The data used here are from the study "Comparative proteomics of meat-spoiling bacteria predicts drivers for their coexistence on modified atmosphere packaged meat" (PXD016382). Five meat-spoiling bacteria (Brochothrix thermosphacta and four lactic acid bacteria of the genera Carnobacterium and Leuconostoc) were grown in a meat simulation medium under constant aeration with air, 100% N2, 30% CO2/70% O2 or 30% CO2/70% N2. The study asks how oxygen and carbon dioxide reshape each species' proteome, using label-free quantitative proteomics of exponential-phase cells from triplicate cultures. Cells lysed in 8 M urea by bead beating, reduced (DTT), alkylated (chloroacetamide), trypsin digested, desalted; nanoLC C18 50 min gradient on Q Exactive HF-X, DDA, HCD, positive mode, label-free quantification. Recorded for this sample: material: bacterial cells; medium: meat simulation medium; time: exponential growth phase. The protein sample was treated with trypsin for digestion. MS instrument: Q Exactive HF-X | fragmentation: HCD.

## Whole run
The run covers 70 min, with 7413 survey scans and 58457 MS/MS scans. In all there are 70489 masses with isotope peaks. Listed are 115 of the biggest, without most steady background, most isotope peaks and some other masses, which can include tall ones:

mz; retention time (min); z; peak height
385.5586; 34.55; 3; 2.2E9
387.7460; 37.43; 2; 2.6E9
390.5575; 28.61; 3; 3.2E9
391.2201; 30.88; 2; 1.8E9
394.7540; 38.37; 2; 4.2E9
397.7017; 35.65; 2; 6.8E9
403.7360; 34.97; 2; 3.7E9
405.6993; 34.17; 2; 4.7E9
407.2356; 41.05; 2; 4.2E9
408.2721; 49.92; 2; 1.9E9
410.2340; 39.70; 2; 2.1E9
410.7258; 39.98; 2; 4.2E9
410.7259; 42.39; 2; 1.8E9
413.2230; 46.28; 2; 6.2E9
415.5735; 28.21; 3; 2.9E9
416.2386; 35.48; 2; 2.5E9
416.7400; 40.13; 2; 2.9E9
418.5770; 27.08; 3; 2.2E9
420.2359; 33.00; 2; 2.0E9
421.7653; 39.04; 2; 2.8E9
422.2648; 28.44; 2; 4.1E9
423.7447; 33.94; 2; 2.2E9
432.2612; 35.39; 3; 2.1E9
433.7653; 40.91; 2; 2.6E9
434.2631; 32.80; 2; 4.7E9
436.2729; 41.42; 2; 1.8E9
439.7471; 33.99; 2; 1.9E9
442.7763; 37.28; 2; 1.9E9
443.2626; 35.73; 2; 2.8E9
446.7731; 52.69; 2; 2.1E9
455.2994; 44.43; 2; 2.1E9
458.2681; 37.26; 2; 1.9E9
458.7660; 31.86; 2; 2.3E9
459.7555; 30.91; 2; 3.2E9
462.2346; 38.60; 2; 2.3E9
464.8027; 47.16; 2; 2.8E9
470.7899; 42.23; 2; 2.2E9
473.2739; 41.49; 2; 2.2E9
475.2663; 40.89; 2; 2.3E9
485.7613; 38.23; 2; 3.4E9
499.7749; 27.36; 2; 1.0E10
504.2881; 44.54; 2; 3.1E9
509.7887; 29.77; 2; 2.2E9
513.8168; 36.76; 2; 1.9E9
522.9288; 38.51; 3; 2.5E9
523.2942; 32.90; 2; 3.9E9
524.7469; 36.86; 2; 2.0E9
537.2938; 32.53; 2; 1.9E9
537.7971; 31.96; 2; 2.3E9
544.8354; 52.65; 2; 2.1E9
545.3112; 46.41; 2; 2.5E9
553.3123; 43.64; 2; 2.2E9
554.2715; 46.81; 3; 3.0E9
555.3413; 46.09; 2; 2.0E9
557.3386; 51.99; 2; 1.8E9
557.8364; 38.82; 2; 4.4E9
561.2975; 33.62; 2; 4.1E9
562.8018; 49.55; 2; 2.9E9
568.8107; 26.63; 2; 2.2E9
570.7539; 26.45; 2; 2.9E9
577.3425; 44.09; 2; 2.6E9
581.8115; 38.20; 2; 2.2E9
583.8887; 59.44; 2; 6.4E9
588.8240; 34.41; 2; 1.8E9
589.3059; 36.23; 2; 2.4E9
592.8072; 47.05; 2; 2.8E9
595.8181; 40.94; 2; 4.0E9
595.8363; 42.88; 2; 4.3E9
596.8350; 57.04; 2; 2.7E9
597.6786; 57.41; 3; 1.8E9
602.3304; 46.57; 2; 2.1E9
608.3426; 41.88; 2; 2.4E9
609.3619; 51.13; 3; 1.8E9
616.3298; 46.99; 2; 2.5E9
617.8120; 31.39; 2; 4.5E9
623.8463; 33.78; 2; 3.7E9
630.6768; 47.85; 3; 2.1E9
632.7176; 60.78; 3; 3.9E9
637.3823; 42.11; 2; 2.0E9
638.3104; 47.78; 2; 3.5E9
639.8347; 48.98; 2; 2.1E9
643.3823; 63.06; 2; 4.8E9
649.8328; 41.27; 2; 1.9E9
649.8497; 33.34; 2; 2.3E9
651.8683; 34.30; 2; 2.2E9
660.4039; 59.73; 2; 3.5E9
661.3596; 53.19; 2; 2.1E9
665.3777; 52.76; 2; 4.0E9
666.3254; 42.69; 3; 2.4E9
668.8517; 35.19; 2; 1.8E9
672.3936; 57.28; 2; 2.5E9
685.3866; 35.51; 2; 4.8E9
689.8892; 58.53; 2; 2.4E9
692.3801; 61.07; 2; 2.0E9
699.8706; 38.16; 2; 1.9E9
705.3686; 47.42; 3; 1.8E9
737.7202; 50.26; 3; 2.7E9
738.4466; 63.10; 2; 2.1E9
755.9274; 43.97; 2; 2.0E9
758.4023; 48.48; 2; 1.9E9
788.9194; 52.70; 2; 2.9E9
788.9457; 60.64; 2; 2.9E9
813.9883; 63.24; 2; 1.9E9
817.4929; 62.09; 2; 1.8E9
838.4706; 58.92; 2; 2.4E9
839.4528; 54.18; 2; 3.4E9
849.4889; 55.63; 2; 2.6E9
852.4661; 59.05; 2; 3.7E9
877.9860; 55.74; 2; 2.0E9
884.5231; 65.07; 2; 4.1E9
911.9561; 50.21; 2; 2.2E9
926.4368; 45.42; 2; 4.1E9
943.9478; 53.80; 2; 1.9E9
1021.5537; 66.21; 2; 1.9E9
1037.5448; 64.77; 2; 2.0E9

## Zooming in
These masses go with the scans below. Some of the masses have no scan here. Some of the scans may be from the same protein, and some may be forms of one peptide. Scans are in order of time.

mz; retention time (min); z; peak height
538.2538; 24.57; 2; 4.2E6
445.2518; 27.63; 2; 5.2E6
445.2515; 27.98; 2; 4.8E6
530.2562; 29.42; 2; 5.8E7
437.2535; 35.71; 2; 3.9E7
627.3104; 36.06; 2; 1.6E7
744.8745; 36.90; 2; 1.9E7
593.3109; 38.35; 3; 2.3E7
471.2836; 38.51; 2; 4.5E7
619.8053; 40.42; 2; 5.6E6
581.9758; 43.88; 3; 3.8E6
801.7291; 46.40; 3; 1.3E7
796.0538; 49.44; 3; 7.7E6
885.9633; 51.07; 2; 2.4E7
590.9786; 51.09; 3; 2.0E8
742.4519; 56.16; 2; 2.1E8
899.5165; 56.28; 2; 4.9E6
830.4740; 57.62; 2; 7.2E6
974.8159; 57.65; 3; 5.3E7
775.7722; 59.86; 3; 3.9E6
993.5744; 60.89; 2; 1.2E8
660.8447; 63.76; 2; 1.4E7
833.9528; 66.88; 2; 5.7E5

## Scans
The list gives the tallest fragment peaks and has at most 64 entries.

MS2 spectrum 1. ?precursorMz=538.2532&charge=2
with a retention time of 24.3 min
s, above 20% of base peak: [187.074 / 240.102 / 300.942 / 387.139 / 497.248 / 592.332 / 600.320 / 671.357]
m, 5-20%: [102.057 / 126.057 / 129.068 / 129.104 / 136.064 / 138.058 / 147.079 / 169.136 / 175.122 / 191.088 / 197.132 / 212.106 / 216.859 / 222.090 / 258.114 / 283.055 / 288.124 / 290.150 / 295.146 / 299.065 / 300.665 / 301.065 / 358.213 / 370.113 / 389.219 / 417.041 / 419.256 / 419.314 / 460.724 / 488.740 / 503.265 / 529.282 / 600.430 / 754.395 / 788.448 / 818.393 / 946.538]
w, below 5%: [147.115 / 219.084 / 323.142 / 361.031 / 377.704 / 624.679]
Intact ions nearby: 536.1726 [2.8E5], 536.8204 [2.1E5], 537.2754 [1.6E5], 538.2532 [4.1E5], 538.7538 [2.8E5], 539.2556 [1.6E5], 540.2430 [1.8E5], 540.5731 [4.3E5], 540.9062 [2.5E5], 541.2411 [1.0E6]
Possible identities:
  EQM[+15.9949]APNVDR: confident
Source protein: Peptidase M28 (CNY62_08980, A0A1D2K8P4)
Assignments: 600.32 is y5+ | 387.14 is b3-H2O+ | 671.36 is y6+ | 240.10 is b2-H2O+ | 175.12 is y1+ | 818.39 is y7+ | 754.40 is y7-CH4SO+ | 212.11 is internal PN | 290.15 is y2+ | 300.67 is y5++ | 102.06 is a1+ | 191.09 is internal M[+15.9949]A-CO | 503.27 is y4+ | 389.22 is y3+ | 258.11 is b2+ | 219.08 is internal M[+15.9949]A

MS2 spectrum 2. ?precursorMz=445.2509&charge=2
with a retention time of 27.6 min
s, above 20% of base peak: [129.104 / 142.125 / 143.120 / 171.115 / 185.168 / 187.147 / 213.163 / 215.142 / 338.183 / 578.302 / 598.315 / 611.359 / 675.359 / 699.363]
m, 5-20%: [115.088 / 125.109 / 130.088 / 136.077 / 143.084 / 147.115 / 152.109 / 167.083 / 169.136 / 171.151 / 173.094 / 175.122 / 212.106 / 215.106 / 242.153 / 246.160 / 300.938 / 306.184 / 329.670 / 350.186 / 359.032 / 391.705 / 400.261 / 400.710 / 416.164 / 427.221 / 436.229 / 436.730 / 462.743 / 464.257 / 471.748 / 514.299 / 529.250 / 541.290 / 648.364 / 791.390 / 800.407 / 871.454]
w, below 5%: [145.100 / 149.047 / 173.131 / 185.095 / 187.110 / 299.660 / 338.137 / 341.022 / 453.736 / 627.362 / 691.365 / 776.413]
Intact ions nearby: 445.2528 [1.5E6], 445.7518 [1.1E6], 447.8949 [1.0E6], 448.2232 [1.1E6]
Possible identities:
  ITPNGM[+15.9949]IK: fairly confident
Source protein: Peptidase M28 (CNY62_08980, A0A1D2K8P4)
Assignments: 338.18 is y6++ | 675.36 is y6+ | 187.15 is a2+ | 611.36 is y6-CH4SO+ | 215.14 is b2+ | 129.10 is y1-H2O+ | 578.30 is y5+ | 464.26 is y4+ | 306.18 is y6-CH4SO++ | 329.67 is y6-NH3++ | 416.16 is internal PNGM[+15.9949] | 147.12 is y1+ | 529.25 is internal PNGM[+15.9949]I | 130.09 is y1-NH3+ | 400.26 is y4-CH4SO+ | 776.41 is y7+

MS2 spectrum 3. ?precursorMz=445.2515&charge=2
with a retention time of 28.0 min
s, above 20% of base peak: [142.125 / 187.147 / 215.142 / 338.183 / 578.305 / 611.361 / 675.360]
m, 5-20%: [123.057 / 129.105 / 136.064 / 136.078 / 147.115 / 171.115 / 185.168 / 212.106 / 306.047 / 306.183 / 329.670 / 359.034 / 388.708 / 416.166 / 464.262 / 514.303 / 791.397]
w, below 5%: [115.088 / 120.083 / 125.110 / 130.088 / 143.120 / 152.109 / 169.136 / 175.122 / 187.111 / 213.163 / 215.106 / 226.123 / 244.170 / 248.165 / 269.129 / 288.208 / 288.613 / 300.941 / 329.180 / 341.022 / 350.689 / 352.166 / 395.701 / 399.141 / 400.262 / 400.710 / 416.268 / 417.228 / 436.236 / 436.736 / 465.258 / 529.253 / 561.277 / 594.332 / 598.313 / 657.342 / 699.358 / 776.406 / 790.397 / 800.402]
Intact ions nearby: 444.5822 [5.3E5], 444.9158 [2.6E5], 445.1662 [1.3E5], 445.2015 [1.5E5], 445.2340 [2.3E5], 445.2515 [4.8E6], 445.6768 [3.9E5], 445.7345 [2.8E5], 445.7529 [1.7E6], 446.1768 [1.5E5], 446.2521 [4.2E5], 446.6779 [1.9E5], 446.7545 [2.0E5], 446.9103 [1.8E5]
Same precursor as scan 2 and at about the same time. Shared peaks include scan 2's b2+, y1+, y4+, y5+, y6+, y6++ and y7+.
Possible identities:
  ITPNGM[+15.9949]IK: confident
Source protein: Peptidase M28 (CNY62_08980, A0A1D2K8P4)
Assignments: 338.18 is y6++ | 675.36 is y6+ | 187.15 is a2+ | 215.14 is b2+ | 611.36 is y6-CH4SO+ | 578.31 is y5+ | 329.67 is y6-NH3++ | 464.26 is y4+ | 306.18 is y6-CH4SO++ | 388.71 is y7++ | 416.17 is internal PNGM[+15.9949] | 147.12 is y1+ | 129.11 is y1-H2O+ | 514.30 is y5-CH4SO+ | 212.11 is internal PN | 529.25 is internal PNGM[+15.9949]I | 776.41 is y7+ | 400.26 is y4-CH4SO+ | 465.26 is b5-H2O+ | 436.74 is p-NH3++ | 561.28 is y5-NH3+ | 130.09 is y1-NH3+ | 269.13 is internal PNG

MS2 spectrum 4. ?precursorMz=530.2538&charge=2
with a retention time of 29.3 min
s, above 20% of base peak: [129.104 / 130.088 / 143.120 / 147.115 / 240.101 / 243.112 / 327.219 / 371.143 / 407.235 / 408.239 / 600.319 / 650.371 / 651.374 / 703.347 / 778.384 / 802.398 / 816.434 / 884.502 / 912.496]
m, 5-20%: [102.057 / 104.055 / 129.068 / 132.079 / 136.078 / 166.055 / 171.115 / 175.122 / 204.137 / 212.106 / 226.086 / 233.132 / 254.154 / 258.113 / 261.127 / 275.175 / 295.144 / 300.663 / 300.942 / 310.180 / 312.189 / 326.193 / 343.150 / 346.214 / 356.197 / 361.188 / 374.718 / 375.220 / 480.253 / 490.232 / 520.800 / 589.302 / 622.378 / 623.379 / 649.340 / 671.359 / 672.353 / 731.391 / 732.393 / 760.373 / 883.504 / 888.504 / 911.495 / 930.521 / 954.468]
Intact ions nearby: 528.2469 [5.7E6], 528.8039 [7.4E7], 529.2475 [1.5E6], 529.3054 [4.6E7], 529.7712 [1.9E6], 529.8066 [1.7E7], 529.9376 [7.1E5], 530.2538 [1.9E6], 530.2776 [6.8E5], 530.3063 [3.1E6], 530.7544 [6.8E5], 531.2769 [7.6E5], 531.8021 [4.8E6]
Compared with scan 1, this peptide measures about 16.00 Da lighter. Recurring here: scan 1's b2+, y1+, y5+, y5++ and y6+. Shifted by that mass: that scan's y7+ to 802.40.
Possible identities:
  EQMAPNVDR: confident
Source protein: Peptidase M28 (CNY62_08980, A0A1D2K8P4)
Assignments: 600.32 is y5+ | 802.40 is y7+ | 371.14 is b3-H2O+ | 240.10 is b2-H2O+ | 671.36 is y6+ | 175.12 is y1+ | 300.66 is y5++ | 258.11 is b2+ | 104.06 is Imm-M | 102.06 is a1+

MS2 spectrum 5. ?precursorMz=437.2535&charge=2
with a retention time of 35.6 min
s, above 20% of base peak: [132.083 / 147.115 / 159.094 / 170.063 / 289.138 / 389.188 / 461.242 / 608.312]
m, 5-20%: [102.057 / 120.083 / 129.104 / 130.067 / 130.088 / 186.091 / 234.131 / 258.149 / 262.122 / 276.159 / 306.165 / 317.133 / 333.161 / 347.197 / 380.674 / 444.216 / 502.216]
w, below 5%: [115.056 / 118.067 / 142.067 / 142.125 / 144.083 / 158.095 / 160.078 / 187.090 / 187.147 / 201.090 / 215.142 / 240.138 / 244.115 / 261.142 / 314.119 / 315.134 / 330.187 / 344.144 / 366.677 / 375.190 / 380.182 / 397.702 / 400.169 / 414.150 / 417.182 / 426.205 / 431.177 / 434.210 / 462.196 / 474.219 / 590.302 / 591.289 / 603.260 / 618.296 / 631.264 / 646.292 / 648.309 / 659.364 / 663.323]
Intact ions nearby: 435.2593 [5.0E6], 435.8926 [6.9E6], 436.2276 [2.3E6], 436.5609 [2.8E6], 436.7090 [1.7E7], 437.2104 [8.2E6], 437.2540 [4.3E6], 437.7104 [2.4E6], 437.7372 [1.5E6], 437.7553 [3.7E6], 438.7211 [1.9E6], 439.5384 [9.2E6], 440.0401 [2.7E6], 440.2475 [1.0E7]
Against scan 2, the neutral mass is about 15.99 Da lighter. Recurring here: scan 2's b2+ and y1+. Shifted by that mass, divided by the ion's charge: that scan's y6+ to 659.36, y6++ to 330.19.
Possible identities:
  ITPNGMIK: leaning
Source protein: Peptidase M28 (CNY62_08980, A0A1D2K8P4), if the peptide is right
Assignments: 147.12 is y1+ | 130.09 is y1-NH3+ | 659.36 is y6+ | 187.15 is a2+ | 330.19 is y6++ | 215.14 is b2+

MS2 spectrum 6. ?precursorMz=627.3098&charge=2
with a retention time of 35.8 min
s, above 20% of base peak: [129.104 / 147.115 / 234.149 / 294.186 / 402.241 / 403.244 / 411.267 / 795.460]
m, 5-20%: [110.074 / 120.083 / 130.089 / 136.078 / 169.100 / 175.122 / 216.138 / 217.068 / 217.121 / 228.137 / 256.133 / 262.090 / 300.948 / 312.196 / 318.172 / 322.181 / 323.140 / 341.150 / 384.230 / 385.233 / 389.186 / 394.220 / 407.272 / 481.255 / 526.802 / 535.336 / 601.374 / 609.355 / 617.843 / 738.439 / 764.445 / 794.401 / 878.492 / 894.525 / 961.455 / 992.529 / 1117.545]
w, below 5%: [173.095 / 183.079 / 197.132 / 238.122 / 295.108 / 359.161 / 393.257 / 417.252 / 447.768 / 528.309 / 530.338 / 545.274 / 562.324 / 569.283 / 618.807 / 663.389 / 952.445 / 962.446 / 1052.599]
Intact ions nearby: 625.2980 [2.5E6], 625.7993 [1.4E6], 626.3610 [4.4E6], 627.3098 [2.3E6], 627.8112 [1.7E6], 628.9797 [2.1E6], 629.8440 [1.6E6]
Possible identities:
  M[+15.9949]NNNTQQLFK: fairly confident
Source protein: Peptidase M28 (CNY62_08980, A0A1D2K8P4)
Assignments: 129.10 is y1-H2O+ | 147.12 is y1+ | 294.19 is y2+ | 262.09 is b2+ | 878.49 is y7+ | 130.09 is y1-NH3+ | 407.27 is y3+ | 992.53 is y8+ | 764.45 is y6+ | 120.08 is Imm-F | 535.34 is y4+ | 545.27 is y9-NH3++ | 663.39 is y5+

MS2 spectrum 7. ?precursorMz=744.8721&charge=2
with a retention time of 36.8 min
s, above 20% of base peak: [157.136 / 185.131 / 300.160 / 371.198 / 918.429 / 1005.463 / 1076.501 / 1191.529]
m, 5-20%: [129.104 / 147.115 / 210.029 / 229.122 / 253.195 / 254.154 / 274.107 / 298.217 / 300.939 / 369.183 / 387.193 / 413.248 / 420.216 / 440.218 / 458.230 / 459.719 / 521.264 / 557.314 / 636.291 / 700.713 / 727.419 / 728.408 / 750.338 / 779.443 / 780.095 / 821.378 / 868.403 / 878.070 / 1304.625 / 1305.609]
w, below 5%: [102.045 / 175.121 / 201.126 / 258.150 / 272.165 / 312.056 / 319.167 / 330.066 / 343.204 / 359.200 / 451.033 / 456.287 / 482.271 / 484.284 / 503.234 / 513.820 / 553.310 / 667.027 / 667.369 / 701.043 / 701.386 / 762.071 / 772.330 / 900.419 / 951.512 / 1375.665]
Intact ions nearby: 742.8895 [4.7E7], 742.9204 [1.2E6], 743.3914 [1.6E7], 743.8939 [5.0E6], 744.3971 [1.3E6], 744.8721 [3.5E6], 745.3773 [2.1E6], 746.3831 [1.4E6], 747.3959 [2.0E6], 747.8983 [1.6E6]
Possible identities:
  IALDASPANDTTGDK: confident
Source protein: Peptidase M28 (CNY62_08980, A0A1D2K8P4)
Assignments: 918.43 is y9+ | 185.13 is b2+ | 1005.46 is y10+ | 1191.53 is y12+ | 157.14 is a2+ | 300.16 is internal ALD | 1076.50 is y11+ | 371.20 is internal ALDA | 459.72 is y9++ | 229.12 is internal LD | 413.25 is b4+ | 1304.63 is y13+ | 129.10 is y1-H2O+ | 387.19 is internal LDAS | 274.11 is internal DAS | 298.22 is b3+ | 521.26 is y5+ | 750.34 is y7+ | 147.12 is y1+ | 420.22 is y4+ | 636.29 is y6+ | 821.38 is y8+ | 201.13 is internal LD-CO | 456.29 is a5+ | 900.42 is y9-H2O+ | 503.23 is y10++ | 1375.67 is y14+ | 319.17 is y3+ | 553.31 is b6-H2O+ | 484.28 is b5+

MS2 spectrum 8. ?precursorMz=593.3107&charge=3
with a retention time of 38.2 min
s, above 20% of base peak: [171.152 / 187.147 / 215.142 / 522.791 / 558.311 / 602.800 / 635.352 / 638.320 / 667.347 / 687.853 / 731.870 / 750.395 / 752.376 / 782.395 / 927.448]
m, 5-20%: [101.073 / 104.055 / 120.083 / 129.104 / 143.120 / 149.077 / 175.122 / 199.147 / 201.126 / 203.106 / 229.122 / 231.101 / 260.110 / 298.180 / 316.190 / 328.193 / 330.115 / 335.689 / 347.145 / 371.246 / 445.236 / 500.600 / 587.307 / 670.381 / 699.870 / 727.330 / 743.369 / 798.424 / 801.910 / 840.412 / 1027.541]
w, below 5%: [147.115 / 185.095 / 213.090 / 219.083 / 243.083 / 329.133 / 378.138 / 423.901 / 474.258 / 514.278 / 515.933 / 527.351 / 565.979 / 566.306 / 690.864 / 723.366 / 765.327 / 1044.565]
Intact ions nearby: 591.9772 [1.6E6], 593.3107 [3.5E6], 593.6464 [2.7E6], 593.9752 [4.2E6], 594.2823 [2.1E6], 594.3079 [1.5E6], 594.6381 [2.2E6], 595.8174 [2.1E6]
Possible identities:
  TLTEM[+15.9949]AAPSGFERPVR: confident
Source protein: Peptidase M28 (CNY62_08980, A0A1D2K8P4)
Assignments: 187.15 is a2+ | 522.79 is y9++ | 750.40 is y14-CH4SO++ | 667.35 is y12++ | 782.40 is y14++ | 215.14 is b2+ | 558.31 is y10++ | 635.35 is y12-CH4SO++ | 731.87 is y13++ | 699.87 is y13-CH4SO++ | 231.10 is internal TE | 175.12 is y1+ | 104.06 is Imm-M | 203.11 is internal TE-CO | 587.31 is p-H2O+++ | 120.08 is Imm-F | 445.24 is b4+ | 298.18 is b3-H2O+ | 316.19 is b3+ | 1027.54 is y9-NH3+ | 371.25 is y3+ | 378.14 is internal TEM[+15.9949] | 514.28 is y9-NH3++ | 527.35 is y4+ | 219.08 is internal M[+15.9949]A | 213.09 is internal TE-H2O | 185.10 is internal PS | 1044.57 is y9+

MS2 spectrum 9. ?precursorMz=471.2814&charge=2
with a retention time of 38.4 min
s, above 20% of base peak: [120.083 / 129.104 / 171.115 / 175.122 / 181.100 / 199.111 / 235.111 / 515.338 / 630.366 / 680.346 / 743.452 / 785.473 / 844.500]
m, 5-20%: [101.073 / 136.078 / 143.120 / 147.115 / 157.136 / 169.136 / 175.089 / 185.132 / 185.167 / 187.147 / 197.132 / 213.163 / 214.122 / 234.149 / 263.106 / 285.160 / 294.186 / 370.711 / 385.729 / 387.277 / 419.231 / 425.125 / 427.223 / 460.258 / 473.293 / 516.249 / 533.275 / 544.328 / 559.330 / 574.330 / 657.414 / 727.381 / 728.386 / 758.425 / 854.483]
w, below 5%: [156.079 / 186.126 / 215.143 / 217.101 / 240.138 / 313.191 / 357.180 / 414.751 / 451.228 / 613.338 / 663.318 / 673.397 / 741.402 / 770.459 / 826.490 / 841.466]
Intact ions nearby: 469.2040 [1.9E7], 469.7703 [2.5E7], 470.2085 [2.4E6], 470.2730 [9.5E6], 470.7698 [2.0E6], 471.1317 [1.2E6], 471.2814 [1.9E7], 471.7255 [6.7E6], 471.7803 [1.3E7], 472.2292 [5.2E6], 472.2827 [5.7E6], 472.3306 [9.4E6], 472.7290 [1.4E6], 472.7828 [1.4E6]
Possible identities: unidentified

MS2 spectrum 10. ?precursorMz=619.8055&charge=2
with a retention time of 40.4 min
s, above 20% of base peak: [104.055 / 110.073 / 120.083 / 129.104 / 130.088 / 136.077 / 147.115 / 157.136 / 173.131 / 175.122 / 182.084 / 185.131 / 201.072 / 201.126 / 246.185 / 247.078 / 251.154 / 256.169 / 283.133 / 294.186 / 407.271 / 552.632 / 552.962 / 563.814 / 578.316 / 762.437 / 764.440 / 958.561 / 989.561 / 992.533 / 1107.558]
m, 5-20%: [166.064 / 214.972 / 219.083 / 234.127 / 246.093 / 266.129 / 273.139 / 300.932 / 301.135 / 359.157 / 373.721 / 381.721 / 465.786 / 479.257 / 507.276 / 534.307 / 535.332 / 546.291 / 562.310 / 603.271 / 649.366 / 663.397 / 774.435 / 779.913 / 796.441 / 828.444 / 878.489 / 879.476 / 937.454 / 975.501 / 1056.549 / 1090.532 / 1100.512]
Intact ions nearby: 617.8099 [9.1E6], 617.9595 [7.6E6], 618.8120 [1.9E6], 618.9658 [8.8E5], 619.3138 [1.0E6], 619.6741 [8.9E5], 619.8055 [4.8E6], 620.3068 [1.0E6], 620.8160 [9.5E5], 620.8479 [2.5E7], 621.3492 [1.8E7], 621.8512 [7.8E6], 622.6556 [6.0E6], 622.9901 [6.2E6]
Relative to scan 6, this peptide measures about 15.01 Da lighter. Recurring here: scan 6's y1+, y2+, y3+, y4+, y5+, y6+, y7+ and y8+. Moved by the same mass: scan 6's b2+ to 247.08.
Possible identities:
  MN[+0.9840]NNTQQLFK: confident
Source protein: Peptidase M28 (CNY62_08980, A0A1D2K8P4)
Assignments: 104.06 is Imm-M | 147.12 is y1+ | 294.19 is y2+ | 129.10 is y1-H2O+ | 130.09 is y1-NH3+ | 247.08 is b2+ | 764.44 is y6+ | 1107.56 is y9+ | 120.08 is Imm-F | 992.53 is y8+ | 407.27 is y3+ | 219.08 is a2+ | 535.33 is y4+ | 878.49 is y7+ | 663.40 is y5+ | 1090.53 is y9-NH3+ | 975.50 is y8-NH3+ | 373.72 is y6-H2O++

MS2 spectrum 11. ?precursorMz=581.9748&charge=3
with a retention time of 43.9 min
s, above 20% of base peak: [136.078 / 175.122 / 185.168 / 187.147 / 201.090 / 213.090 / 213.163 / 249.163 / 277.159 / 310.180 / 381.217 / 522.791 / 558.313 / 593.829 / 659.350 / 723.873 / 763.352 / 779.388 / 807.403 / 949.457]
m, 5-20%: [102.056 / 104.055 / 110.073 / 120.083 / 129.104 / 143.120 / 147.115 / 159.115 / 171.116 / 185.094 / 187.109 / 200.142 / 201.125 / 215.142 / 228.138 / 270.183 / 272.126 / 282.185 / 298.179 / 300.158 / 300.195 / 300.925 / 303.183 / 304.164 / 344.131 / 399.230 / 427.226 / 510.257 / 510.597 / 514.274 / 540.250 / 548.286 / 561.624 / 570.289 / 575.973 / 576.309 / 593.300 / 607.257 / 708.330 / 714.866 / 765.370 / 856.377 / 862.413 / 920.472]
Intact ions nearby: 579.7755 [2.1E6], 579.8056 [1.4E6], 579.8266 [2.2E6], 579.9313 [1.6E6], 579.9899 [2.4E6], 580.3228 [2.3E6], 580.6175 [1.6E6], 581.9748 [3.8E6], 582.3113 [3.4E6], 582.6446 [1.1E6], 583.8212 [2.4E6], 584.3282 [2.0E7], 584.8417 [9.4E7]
Possible identities:
  TLT[-18.0106]EMAAPSGFERPVR: doubtful
  TLTE[-18.0106]MAAPSGFERPVR: doubtful
The peaks do not settle the modification site.
Source protein: Peptidase M28 (CNY62_08980, A0A1D2K8P4), if the peptide is right
Assignments for the first candidate: 593.83 is y11++ | 659.35 is y12++ | 522.79 is y9++ | 558.31 is y10++ | 779.39 is b8-H2O+ | 175.12 is y1+ | 187.15 is a2+ | 723.87 is y13++ | 215.14 is b2+ | 120.08 is Imm-F | 510.60 is y14+++ | 399.23 is a4+ | 576.31 is p-H2O+++ M+1 | 104.06 is Imm-M | 714.87 is y13-H2O++ | 514.27 is y9-NH3++ | 427.23 is b4+ | 575.97 is p-H2O+++ | 298.18 is b3+ | 102.06 is Imm-E | 344.13 is internal T[-18.0106]EM | 270.18 is a3+

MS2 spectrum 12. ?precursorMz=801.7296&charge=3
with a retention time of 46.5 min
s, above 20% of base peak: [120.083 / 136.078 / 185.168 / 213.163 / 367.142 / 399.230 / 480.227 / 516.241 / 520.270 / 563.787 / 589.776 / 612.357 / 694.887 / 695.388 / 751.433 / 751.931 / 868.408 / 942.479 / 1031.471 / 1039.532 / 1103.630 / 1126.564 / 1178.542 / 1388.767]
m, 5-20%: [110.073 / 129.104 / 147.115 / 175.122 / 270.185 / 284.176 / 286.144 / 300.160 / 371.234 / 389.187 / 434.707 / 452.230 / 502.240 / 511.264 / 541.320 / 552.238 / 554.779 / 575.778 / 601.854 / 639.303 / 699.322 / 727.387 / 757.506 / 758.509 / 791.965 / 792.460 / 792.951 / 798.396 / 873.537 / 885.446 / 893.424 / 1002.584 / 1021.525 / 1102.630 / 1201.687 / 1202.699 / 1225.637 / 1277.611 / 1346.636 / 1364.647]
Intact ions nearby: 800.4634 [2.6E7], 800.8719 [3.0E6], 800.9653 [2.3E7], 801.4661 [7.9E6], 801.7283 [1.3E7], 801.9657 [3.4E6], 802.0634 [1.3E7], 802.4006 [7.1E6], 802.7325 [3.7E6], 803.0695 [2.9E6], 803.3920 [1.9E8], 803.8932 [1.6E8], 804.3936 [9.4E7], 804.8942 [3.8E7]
Possible identities:
  DNHIPYQYFVSPGGTDAGTVHK: confident
Source protein: Peptidase M28 (CNY62_08980, A0A1D2K8P4)
Assignments: 1039.53 is y11+ | 520.27 is y11++ | 120.08 is Imm-F | 1126.56 is y12+ | 480.23 is b4+ | 367.14 is b3+ | 563.79 is y12++ | 136.08 is Imm-Y | 1031.47 is b8+ | 516.24 is b8++ | 942.48 is y10+ | 1178.54 is b9+ | 868.41 is b7+ | 612.36 is y6+ | 589.78 is b9++ | 129.10 is y1-H2O+ | 1225.64 is y13+ | 389.19 is internal PYQ | 511.26 is y11-H2O++ | 284.18 is y2+ | 434.71 is b7++ | 147.12 is y1+ | 110.07 is Imm-H | 1277.61 is b10+ | 1021.53 is y11-H2O+ | 699.32 is internal PYQYF | 541.32 is y5+ | 1364.65 is b11+ | 798.40 is internal PYQYFV | 727.39 is y7+ | 554.78 is y12-H2O++ | 1346.64 is b11-H2O+ | 452.23 is a4+
Further peaks fit a co-eluting peptide: VLGEVTEDKLEIVR/2 at m/z 800.46, with 175.12 is y1+ | 213.16 is b2+ | 270.19 is b3+ | 399.23 is b4+ | 757.51 is y6+ | 1102.63 is y9+

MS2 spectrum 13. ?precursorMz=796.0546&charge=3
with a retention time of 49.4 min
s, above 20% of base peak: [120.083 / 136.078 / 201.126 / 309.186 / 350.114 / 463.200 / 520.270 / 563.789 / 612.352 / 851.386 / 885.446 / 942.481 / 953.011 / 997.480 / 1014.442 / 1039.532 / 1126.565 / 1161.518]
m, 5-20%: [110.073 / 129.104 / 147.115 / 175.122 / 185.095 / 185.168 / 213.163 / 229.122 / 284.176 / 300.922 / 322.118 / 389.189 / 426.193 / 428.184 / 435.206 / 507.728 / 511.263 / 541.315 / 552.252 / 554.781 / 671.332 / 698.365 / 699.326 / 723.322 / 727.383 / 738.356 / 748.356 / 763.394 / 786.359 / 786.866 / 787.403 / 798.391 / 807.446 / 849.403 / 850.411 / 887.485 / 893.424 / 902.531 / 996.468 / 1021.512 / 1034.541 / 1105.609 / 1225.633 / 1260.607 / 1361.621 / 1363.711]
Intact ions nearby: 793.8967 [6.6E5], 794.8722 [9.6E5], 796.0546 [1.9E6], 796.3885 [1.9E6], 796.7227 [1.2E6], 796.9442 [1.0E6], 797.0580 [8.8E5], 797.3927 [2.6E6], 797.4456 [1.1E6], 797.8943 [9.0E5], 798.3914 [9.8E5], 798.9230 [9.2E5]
Against scan 12, this peptide measures about 17.02 Da lighter. The peaks in common include scan 12's y6+, y7+, y10+, y11+, y11++, y12+, y12++ and y13+. Moved by the same mass, divided by the ion's charge: that scan's b3+ to 350.11, b4+ to 463.20, b7+ to 851.39, b7++ to 426.19, b8+ to 1014.44.
Possible identities:
  DN[-17.0265]HIPYQYFVSPGGTDAGTVHK: leaning
Source protein: Peptidase M28 (CNY62_08980, A0A1D2K8P4), if the peptide is right
Assignments: 120.08 is Imm-F | 520.27 is y11++ | 1039.53 is y11+ | 350.11 is b3+ | 1014.44 is b8+ | 136.08 is Imm-Y | 851.39 is b7+ | 463.20 is b4+ | 1126.57 is y12+ | 563.79 is y12++ | 1161.52 is b9+ | 942.48 is y10+ | 201.13 is internal TV | 612.35 is y6+ | 885.45 is y9+ | 389.19 is internal PYQ | 507.73 is b8++ | 129.10 is y1-H2O+ | 426.19 is b7++ | 552.25 is internal PYQY | 699.33 is internal PYQYF | 1225.63 is y13+ | 284.18 is y2+ | 511.26 is y11-H2O++ | 147.12 is y1+ | 110.07 is Imm-H | 723.32 is b6+ | 727.38 is y7+ | 798.39 is internal PYQYFV | 435.21 is a4+ | 1021.51 is y11-H2O+ | 554.78 is y12-H2O++ | 541.32 is y5+ | 322.12 is a3+ | 428.18 is internal PGGTD | 185.10 is internal SP

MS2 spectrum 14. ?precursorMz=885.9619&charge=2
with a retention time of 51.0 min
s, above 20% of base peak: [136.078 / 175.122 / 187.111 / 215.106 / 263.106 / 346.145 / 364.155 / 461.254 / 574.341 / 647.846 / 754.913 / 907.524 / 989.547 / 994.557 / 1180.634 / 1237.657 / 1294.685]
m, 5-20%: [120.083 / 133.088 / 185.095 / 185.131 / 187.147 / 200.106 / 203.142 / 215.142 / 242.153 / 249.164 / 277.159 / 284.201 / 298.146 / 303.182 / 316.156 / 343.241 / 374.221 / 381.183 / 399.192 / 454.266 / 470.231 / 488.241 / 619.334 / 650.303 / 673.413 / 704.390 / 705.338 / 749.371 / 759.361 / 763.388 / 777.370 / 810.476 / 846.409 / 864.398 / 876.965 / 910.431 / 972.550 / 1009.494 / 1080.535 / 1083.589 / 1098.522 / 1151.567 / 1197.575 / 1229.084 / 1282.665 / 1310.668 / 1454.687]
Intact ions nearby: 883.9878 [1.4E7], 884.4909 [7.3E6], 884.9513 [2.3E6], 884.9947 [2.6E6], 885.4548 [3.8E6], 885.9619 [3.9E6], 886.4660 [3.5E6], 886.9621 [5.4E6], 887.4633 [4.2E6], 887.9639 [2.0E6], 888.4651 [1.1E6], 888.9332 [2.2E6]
Possible identities:
  FDTLGGWSPHVLSAQR: confident
Source protein: Peptidase M28 (CNY62_08980, A0A1D2K8P4)
Assignments: 907.52 is y8+ | 994.56 is y9+ | 1294.69 is y12+ | 574.34 is y5+ | 364.16 is b3+ | 461.25 is y4+ | 754.91 is y14++ | 647.85 is y12++ | 263.11 is b2+ | 346.15 is b3-H2O+ | 1180.63 is y10+ | 1237.66 is y11+ | 175.12 is y1+ | 673.41 is y6+ | 120.08 is Imm-F | 704.39 is y13++ | 200.11 is internal AQ | 876.97 is p-H2O++ | 215.14 is internal TL | 864.40 is b8+ | 1197.58 is b11+ | 619.33 is y11++ | 187.15 is internal TL-CO | 1098.52 is b10+ | 374.22 is y3+ | 454.27 is y8++ | 185.10 is internal SP | 810.48 is y7+ | 303.18 is y2+ | 749.37 is a7+ | 1310.67 is b12+ | 777.37 is b7+ | 759.36 is b7-H2O+

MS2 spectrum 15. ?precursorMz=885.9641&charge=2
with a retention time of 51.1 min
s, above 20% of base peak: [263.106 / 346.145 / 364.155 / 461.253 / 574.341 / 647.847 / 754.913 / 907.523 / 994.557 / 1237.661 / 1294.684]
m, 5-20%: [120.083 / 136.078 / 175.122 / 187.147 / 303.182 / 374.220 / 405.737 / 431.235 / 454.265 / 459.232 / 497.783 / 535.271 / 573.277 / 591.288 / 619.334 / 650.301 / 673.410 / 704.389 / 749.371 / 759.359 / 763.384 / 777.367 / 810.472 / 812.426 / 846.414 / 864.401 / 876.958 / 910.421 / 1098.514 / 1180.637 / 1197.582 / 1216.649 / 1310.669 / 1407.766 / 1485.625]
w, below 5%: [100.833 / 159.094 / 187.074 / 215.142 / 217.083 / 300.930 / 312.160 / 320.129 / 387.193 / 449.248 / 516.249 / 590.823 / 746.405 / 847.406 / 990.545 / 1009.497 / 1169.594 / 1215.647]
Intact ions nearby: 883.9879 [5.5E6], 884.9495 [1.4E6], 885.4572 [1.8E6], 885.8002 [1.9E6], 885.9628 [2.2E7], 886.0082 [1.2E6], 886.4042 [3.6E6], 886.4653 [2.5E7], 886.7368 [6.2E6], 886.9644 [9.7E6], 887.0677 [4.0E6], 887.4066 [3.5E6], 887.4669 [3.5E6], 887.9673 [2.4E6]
The same precursor as scan 14 and at about the same time. Recurring here: that scan's y9+, y10+, y11+, y11++, y12+, y12++, y13++ and y14++.
Possible identities:
  FDTLGGWSPHVLSAQR: confident
Source protein: Peptidase M28 (CNY62_08980, A0A1D2K8P4)
Assignments: 907.52 is y8+ | 994.56 is y9+ | 1294.68 is y12+ | 364.16 is b3+ | 574.34 is y5+ | 461.25 is y4+ | 647.85 is y12++ | 263.11 is b2+ | 754.91 is y14++ | 346.15 is b3-H2O+ | 1237.66 is y11+ | 1180.64 is y10+ | 175.12 is y1+ | 673.41 is y6+ | 704.39 is y13++ | 374.22 is y3+ | 454.27 is y8++ | 619.33 is y11++ | 120.08 is Imm-F | 1197.58 is b11+ | 864.40 is b8+ | 810.47 is y7+ | 876.96 is p-H2O++ | 187.15 is internal TL-CO | 749.37 is a7+ | 303.18 is y2+ | 777.37 is b7+ | 1310.67 is b12+ | 459.23 is b4-H2O+ | 1098.51 is b10+ | 591.29 is b6+ | 812.43 is y15++ | 497.78 is y9++ | 573.28 is b6-H2O+ | 1407.77 is y13+ | 759.36 is b7-H2O+ | 746.41 is y14-NH3++ | 159.09 is Imm-W | 215.14 is internal TL | 590.82 is y10++ | 516.25 is b5-H2O+ | 387.19 is internal DTLG | 217.08 is internal DT | 1169.59 is a11+

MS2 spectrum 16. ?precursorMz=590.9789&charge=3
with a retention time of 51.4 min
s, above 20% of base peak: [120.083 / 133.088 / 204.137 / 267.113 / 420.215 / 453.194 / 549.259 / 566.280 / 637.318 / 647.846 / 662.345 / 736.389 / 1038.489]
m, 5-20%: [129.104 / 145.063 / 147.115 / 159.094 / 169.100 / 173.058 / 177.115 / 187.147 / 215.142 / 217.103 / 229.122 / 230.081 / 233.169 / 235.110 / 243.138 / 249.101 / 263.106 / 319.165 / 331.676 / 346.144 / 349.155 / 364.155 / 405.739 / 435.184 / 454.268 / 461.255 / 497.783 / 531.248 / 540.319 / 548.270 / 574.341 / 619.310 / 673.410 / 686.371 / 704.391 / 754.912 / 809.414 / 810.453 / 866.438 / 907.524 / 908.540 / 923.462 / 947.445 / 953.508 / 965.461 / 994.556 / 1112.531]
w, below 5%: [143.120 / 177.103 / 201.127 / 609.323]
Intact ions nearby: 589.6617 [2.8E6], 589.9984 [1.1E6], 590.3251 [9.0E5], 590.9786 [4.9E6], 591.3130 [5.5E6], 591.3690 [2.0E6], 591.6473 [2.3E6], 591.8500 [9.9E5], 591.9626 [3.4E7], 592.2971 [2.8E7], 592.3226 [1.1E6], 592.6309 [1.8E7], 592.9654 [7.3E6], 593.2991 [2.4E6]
Same neutral mass as scan 15, in a different charge state and at about the same time. Shared peaks include scan 15's y6+, y8+, y8++, y9+, y9++, y12++, y13++ and y14++.
Possible identities:
  FDTLGGWSPHVLSAQR: confident
Source protein: Peptidase M28 (CNY62_08980, A0A1D2K8P4)
Assignments: 120.08 is Imm-F | 647.85 is y12++ | 263.11 is b2+ | 907.52 is y8+ | 454.27 is y8++ | 574.34 is y5+ | 364.16 is b3+ | 235.11 is a2+ | 405.74 is y7++ | 159.09 is Imm-W | 346.14 is b3-H2O+ | 461.26 is y4+ | 754.91 is y14++ | 673.41 is y6+ | 704.39 is y13++ | 497.78 is y9++ | 994.56 is y9+

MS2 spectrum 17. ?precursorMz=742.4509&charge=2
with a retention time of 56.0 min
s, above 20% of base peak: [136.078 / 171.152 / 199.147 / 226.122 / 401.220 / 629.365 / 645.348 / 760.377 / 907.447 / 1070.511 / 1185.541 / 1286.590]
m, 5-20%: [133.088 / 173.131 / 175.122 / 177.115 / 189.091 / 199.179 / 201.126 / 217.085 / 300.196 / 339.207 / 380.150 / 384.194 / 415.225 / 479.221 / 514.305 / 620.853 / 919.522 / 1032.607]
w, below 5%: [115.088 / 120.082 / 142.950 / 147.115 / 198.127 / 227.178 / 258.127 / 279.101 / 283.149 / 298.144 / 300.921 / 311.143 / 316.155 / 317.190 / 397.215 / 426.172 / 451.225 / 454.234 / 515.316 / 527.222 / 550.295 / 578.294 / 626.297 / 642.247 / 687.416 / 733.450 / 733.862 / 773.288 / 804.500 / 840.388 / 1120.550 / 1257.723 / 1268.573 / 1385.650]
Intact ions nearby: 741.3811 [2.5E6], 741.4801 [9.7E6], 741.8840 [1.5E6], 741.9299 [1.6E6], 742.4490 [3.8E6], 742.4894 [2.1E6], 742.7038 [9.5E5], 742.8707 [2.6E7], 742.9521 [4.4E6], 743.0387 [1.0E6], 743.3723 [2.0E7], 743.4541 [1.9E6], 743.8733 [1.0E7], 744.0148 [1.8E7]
Possible identities:
  LLPQLDATTIASIK: fairly confident
Source protein: Peptidase M28 (CNY62_08980, A0A1D2K8P4)
Assignments: 629.37 is y12++ | 1032.61 is y10+ | 919.52 is y9+ | 620.85 is y12-NH3++ | 1257.72 is y12+ | 804.50 is y8+ | 227.18 is b2+ | 147.12 is y1+ | 733.45 is y7+
Further peaks fit a co-eluting peptide: VVTDYFDMIPER/2 at m/z 742.87, with 175.12 is y1+ | 199.15 is b2+ | 300.20 is b3+ | 401.22 is y3+ | 415.23 is b4+ | 514.31 is y4+ | 578.29 is b5+ | 645.35 is y5+ | 760.38 is y6+ | 840.39 is b7+ | 907.45 is y7+ | 1070.51 is y8+ | 1185.54 is y9+ | 1286.59 is y10+

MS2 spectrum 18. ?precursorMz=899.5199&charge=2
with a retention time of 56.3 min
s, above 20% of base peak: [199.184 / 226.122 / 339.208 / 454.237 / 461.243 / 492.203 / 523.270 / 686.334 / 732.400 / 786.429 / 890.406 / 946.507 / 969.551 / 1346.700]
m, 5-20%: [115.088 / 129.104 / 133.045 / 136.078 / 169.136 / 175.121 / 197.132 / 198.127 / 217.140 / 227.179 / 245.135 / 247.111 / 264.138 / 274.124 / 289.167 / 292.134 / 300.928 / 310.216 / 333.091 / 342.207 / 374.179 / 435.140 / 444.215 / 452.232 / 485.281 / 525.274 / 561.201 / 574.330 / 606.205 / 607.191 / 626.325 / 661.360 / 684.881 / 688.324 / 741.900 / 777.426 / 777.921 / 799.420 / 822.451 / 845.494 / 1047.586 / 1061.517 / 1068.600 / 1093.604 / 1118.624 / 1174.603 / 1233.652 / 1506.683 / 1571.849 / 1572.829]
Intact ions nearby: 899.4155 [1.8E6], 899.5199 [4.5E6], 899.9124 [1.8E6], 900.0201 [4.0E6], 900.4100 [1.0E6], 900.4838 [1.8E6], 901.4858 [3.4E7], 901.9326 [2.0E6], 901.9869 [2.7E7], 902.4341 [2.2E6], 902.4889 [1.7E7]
Relative to scan 17, the neutral mass is about 314.14 Da heavier. The peaks in common include scan 17's b2+. Shifted by that mass: that scan's y1+ to 461.24 (y4+ here), y7+ to 1047.59 (y10+ here), y8+ to 1118.62 (y11+ here), y9+ to 1233.65 (y12+ here), y12+ to 1571.85 (y15+ here).
Possible identities:
  LLPQLDATTIASIKENA: confident
Source protein: Peptidase M28 (CNY62_08980, A0A1D2K8P4)
Assignments: 786.43 is y15++ | 461.24 is y4+ | 454.24 is internal PQLD | 339.21 is internal LPQ | 199.18 is a2+ | 732.40 is y7+ | 777.92 is y15-NH3++ | 661.36 is y6+ | 1233.65 is y12+ | 1047.59 is y10+ | 227.18 is b2+ | 525.27 is internal PQLDA | 1571.85 is y15+ | 777.43 is y15-H2O++ | 1118.62 is y11+ | 574.33 is y5+ | 485.28 is internal IKEN | 626.33 is internal PQLDAT | 845.49 is y8+ | 444.22 is y4-NH3+
Further peaks fit a co-eluting peptide: QYC[+57.0215]GDLDFLYAYNR/2 at m/z 899.41, with 175.12 is y1+ | 289.17 is y2+ | 292.13 is b2+ | 452.23 is y3+ | 523.27 is y4+ | 686.33 is y5+ | 799.42 is y6+ | 1061.52 is y8+ | 1174.60 is y9+ | 1506.68 is y12+

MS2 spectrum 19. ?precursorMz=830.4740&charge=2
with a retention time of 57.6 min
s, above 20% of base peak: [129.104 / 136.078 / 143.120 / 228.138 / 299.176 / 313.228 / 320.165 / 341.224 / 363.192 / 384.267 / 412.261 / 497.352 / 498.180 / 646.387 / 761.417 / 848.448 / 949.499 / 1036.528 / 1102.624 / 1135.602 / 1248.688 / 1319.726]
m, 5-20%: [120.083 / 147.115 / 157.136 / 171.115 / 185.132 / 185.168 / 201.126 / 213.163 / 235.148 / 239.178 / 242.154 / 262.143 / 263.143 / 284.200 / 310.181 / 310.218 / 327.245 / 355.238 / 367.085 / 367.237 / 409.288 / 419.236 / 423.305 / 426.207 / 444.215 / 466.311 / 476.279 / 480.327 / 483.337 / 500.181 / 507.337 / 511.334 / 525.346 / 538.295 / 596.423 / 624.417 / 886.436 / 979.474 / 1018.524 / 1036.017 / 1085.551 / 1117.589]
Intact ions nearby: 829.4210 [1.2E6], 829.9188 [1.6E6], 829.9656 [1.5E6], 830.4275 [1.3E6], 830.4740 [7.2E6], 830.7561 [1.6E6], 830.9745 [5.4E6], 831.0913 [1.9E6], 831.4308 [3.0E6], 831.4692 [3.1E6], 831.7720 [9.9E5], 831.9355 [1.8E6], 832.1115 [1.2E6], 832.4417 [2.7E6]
Possible identities:
  GLGIAIVSTSEGVITDK: confident
Source protein: Small ribosomal subunit protein uS8 (rpsH, A0AAW9K143, Carnobacterium maltaromaticum)
Assignments: 1036.53 is y10+ | 1135.60 is y11+ | 412.26 is b5+ | 384.27 is a5+ | 228.14 is b3+ | 1319.73 is y13+ | 313.23 is a4+ | 1248.69 is y12+ | 143.12 is a2+ | 497.35 is a6+ | 129.10 is y1-H2O+ | 848.45 is y8+ | 949.50 is y9+ | 761.42 is y7+ | 363.19 is y3+ | 341.22 is b4+ | 525.35 is b6+ | 242.15 is internal GIA | 171.12 is b2+ | 476.28 is y4+ | 147.12 is y1+ | 355.24 is internal LGIA | 185.17 is internal IV-CO | 185.13 is internal IA | 507.34 is b6-H2O+ | 213.16 is internal IV | 596.42 is a7+ | 262.14 is y2+ | 1117.59 is y11-H2O+ | 1018.52 is y10-H2O+ | 284.20 is internal LGI | 624.42 is b7+ | 157.14 is internal IA-CO

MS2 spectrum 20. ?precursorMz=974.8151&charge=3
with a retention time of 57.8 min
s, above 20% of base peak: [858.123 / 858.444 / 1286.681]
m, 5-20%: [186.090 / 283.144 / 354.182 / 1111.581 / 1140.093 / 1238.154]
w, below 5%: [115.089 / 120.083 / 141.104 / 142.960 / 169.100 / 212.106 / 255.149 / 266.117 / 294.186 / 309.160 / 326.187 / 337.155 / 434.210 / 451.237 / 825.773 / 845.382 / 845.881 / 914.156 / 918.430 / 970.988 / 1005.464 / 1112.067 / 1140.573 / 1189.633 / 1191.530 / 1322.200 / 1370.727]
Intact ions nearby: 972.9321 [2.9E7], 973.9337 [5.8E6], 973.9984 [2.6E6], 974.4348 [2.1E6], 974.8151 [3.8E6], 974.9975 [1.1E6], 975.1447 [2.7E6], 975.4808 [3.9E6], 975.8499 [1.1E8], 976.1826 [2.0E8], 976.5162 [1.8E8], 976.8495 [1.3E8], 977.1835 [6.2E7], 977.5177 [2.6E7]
Against scan 7, this peptide measures about 1433.69 Da heavier. Shared peaks include scan 7's y9+, y10+ and y12+.
Possible identities:
  GAEAAASMIKPEMFIALDASPANDTTGDK: tentative
Source protein: Peptidase M28 (CNY62_08980, A0A1D2K8P4), if the peptide is right
Assignments: 918.43 is y9+ | 120.08 is Imm-F | 1005.46 is y10+ | 1191.53 is y12+

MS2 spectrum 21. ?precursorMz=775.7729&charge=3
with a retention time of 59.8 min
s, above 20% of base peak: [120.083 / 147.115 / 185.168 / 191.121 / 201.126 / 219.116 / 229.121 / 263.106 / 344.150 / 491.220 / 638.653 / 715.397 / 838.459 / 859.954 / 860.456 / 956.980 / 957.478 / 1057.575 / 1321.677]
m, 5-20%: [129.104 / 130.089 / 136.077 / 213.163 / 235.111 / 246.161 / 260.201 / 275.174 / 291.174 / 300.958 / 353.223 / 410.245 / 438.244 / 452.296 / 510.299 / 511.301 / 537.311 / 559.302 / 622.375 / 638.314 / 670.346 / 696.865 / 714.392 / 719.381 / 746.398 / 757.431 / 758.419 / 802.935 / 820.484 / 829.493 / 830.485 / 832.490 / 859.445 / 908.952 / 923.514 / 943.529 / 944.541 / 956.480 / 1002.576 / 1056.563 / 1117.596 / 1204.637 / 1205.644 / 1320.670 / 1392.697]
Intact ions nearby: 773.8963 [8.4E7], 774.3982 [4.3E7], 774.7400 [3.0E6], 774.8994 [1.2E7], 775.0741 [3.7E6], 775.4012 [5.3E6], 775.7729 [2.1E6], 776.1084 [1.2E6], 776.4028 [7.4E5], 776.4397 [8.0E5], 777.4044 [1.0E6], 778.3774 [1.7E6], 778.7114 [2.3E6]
Possible identities:
  VLN[-17.0265]GLGIAIVSTSEGVITDKEAR: tentative
Source protein: Small ribosomal subunit protein uS8 (rpsH, A0AAW9K143, Carnobacterium maltaromaticum), if the peptide is right
Assignments: 185.17 is a2+ | 838.46 is y16++ | 1205.64 is y11+ M+1 | 746.40 is y14++ | 1204.64 is y11+ | 696.87 is y13++ | 1117.60 is y10+ | 923.51 is y18++ | 802.94 is y15++ | 213.16 is b2+ | 1392.70 is y13+ | 537.31 is b6+ | 559.30 is y10++ | 246.16 is y2+ | 719.38 is y6+

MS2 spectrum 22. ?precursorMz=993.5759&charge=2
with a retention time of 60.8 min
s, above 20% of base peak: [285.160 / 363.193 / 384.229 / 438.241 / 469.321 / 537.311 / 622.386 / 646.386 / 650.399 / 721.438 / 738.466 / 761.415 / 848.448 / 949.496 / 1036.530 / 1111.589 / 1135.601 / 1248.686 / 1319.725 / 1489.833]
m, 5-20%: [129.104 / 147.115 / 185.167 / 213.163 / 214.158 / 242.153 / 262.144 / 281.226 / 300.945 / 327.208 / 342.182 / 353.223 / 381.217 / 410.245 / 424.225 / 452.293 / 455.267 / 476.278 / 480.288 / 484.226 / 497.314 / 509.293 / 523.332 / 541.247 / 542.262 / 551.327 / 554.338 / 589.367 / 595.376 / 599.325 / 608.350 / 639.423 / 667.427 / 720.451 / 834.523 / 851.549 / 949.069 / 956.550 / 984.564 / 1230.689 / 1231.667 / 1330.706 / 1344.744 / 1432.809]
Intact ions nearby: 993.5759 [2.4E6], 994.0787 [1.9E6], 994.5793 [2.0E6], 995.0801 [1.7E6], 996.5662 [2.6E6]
Against scan 19, this peptide measures about 326.20 Da heavier. The peaks in common include that scan's y4+, y7+, y8+, y9+, y10+, y11+, y12+ and y13+. Shifted by that mass: scan 19's b2+ to 497.31 (b5+ here), b3+ to 554.34 (b6+ here), b4+ to 667.43 (b7+ here), b5+ to 738.47 (b8+ here), b6+ to 851.55 (b9+ here).
Possible identities:
  VLNGLGIAIVSTSEGVITDK: confident
Source protein: Small ribosomal subunit protein uS8 (rpsH, A0AAW9K143, Carnobacterium maltaromaticum)
Assignments: 1319.73 is y13+ | 1036.53 is y10+ | 1135.60 is y11+ | 1248.69 is y12+ | 1489.83 is y15+ | 384.23 is b4+ | 537.31 is b6-NH3+ | 761.42 is y7+ | 721.44 is b8-NH3+ | 285.16 is internal LNG | 363.19 is y3+ | 949.50 is y9+ | 848.45 is y8+ | 650.40 is b7-NH3+ | 738.47 is b8+ | 469.32 is a5+ | 1231.67 is y12-NH3+ | 213.16 is b2+ | 185.17 is a2+ | 476.28 is y4+ | 1432.81 is y14+ | 342.18 is internal NGLG | 554.34 is b6+ | 497.31 is b5+ | 720.45 is b8-H2O+ | 834.52 is b9-NH3+ | 262.14 is y2+ | 327.21 is b3+ | 480.29 is b5-NH3+ | 667.43 is b7+ | 147.12 is y1+ | 242.15 is internal GIA | 984.56 is p-H2O++ | 851.55 is b9+ | 129.10 is y1-H2O+

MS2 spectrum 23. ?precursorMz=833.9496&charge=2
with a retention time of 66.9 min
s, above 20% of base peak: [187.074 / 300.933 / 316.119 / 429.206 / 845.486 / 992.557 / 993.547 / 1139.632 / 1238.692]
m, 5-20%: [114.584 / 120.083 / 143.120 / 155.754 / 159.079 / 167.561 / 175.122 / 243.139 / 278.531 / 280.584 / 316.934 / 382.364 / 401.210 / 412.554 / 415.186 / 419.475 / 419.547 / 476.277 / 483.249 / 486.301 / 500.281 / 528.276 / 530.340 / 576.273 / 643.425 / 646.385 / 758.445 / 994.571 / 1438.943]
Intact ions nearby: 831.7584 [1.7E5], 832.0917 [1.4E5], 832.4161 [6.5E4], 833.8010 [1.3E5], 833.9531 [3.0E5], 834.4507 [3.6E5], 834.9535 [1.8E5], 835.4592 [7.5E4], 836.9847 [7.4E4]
Possible identities:
  GEELVFFSDIELLR: confident
Source protein: Uncharacterized protein (BTBSAS_310002, A0A2X0QK91)
Assignments: 1139.63 is y9+ | 316.12 is b3+ | 187.07 is b2+ | 992.56 is y8+ | 429.21 is b4+ | 845.49 is y7+ | 1238.69 is y10+ | 243.14 is internal EL | 500.28 is a5+ | 175.12 is y1+ | 528.28 is b5+ | 159.08 is a2+ | 401.21 is a4+ | 643.43 is y5+ | 758.45 is y6+ | 120.08 is Imm-F | 530.34 is y4+

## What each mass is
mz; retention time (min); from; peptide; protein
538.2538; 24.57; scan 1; EQM[+15.9949]APNVDR; Peptidase M28 (A0A1D2K8P4)
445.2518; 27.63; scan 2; ITPNGM[+15.9949]IK; Peptidase M28 (A0A1D2K8P4)
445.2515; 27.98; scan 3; ITPNGM[+15.9949]IK; Peptidase M28 (A0A1D2K8P4)
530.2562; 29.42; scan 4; EQMAPNVDR; Peptidase M28 (A0A1D2K8P4)
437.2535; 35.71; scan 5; ITPNGMIK (uncertain); Peptidase M28 (A0A1D2K8P4), if the peptide is right
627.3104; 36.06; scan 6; M[+15.9949]NNNTQQLFK; Peptidase M28 (A0A1D2K8P4)
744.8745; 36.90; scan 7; IALDASPANDTTGDK; Peptidase M28 (A0A1D2K8P4)
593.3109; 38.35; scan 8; TLTEM[+15.9949]AAPSGFERPVR; Peptidase M28 (A0A1D2K8P4)
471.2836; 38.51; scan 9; no label; -
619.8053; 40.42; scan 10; MN[+0.9840]NNTQQLFK; Peptidase M28 (A0A1D2K8P4)
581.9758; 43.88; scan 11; TLT[-18.0106]EMAAPSGFERPVR (only a guess); Peptidase M28 (A0A1D2K8P4), if the peptide is right
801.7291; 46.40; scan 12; DNHIPYQYFVSPGGTDAGTVHK; Peptidase M28 (A0A1D2K8P4)
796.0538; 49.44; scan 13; DN[-17.0265]HIPYQYFVSPGGTDAGTVHK (uncertain); Peptidase M28 (A0A1D2K8P4), if the peptide is right
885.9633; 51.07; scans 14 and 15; FDTLGGWSPHVLSAQR; Peptidase M28 (A0A1D2K8P4)
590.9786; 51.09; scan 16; FDTLGGWSPHVLSAQR; Peptidase M28 (A0A1D2K8P4)
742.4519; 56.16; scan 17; LLPQLDATTIASIK; Peptidase M28 (A0A1D2K8P4)
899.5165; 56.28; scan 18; LLPQLDATTIASIKENA; Peptidase M28 (A0A1D2K8P4)
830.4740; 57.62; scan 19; GLGIAIVSTSEGVITDK; rpsH
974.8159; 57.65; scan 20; GAEAAASMIKPEMFIALDASPANDTTGDK (uncertain); Peptidase M28 (A0A1D2K8P4), if the peptide is right
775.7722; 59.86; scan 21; VLN[-17.0265]GLGIAIVSTSEGVITDKEAR (only a guess); rpsH, if the peptide is right
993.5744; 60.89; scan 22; VLNGLGIAIVSTSEGVITDK; rpsH
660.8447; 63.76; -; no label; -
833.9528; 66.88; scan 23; GEELVFFSDIELLR; Uncharacterized protein (A0A2X0QK91)

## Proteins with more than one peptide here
- Scans 1, 2, 3, 4, 6, 7, 8, 10, 12, 14, 15, 16, 17 and 18: 9 peptides of Peptidase M28 (CNY62_08980, A0A1D2K8P4). These scans cover residues 1-26, 31-39, 76-99, 232-246, 281-302 and 341-357 of its 357 residues. Scans 5, 11, 13 and 20 may belong here too.
- Scans 19 and 22: 2 peptides of Small ribosomal subunit protein uS8 (rpsH, A0AAW9K143, Carnobacterium maltaromaticum). These scans cover residues 97-116 of its 132 residues. Scan 21 may belong here too.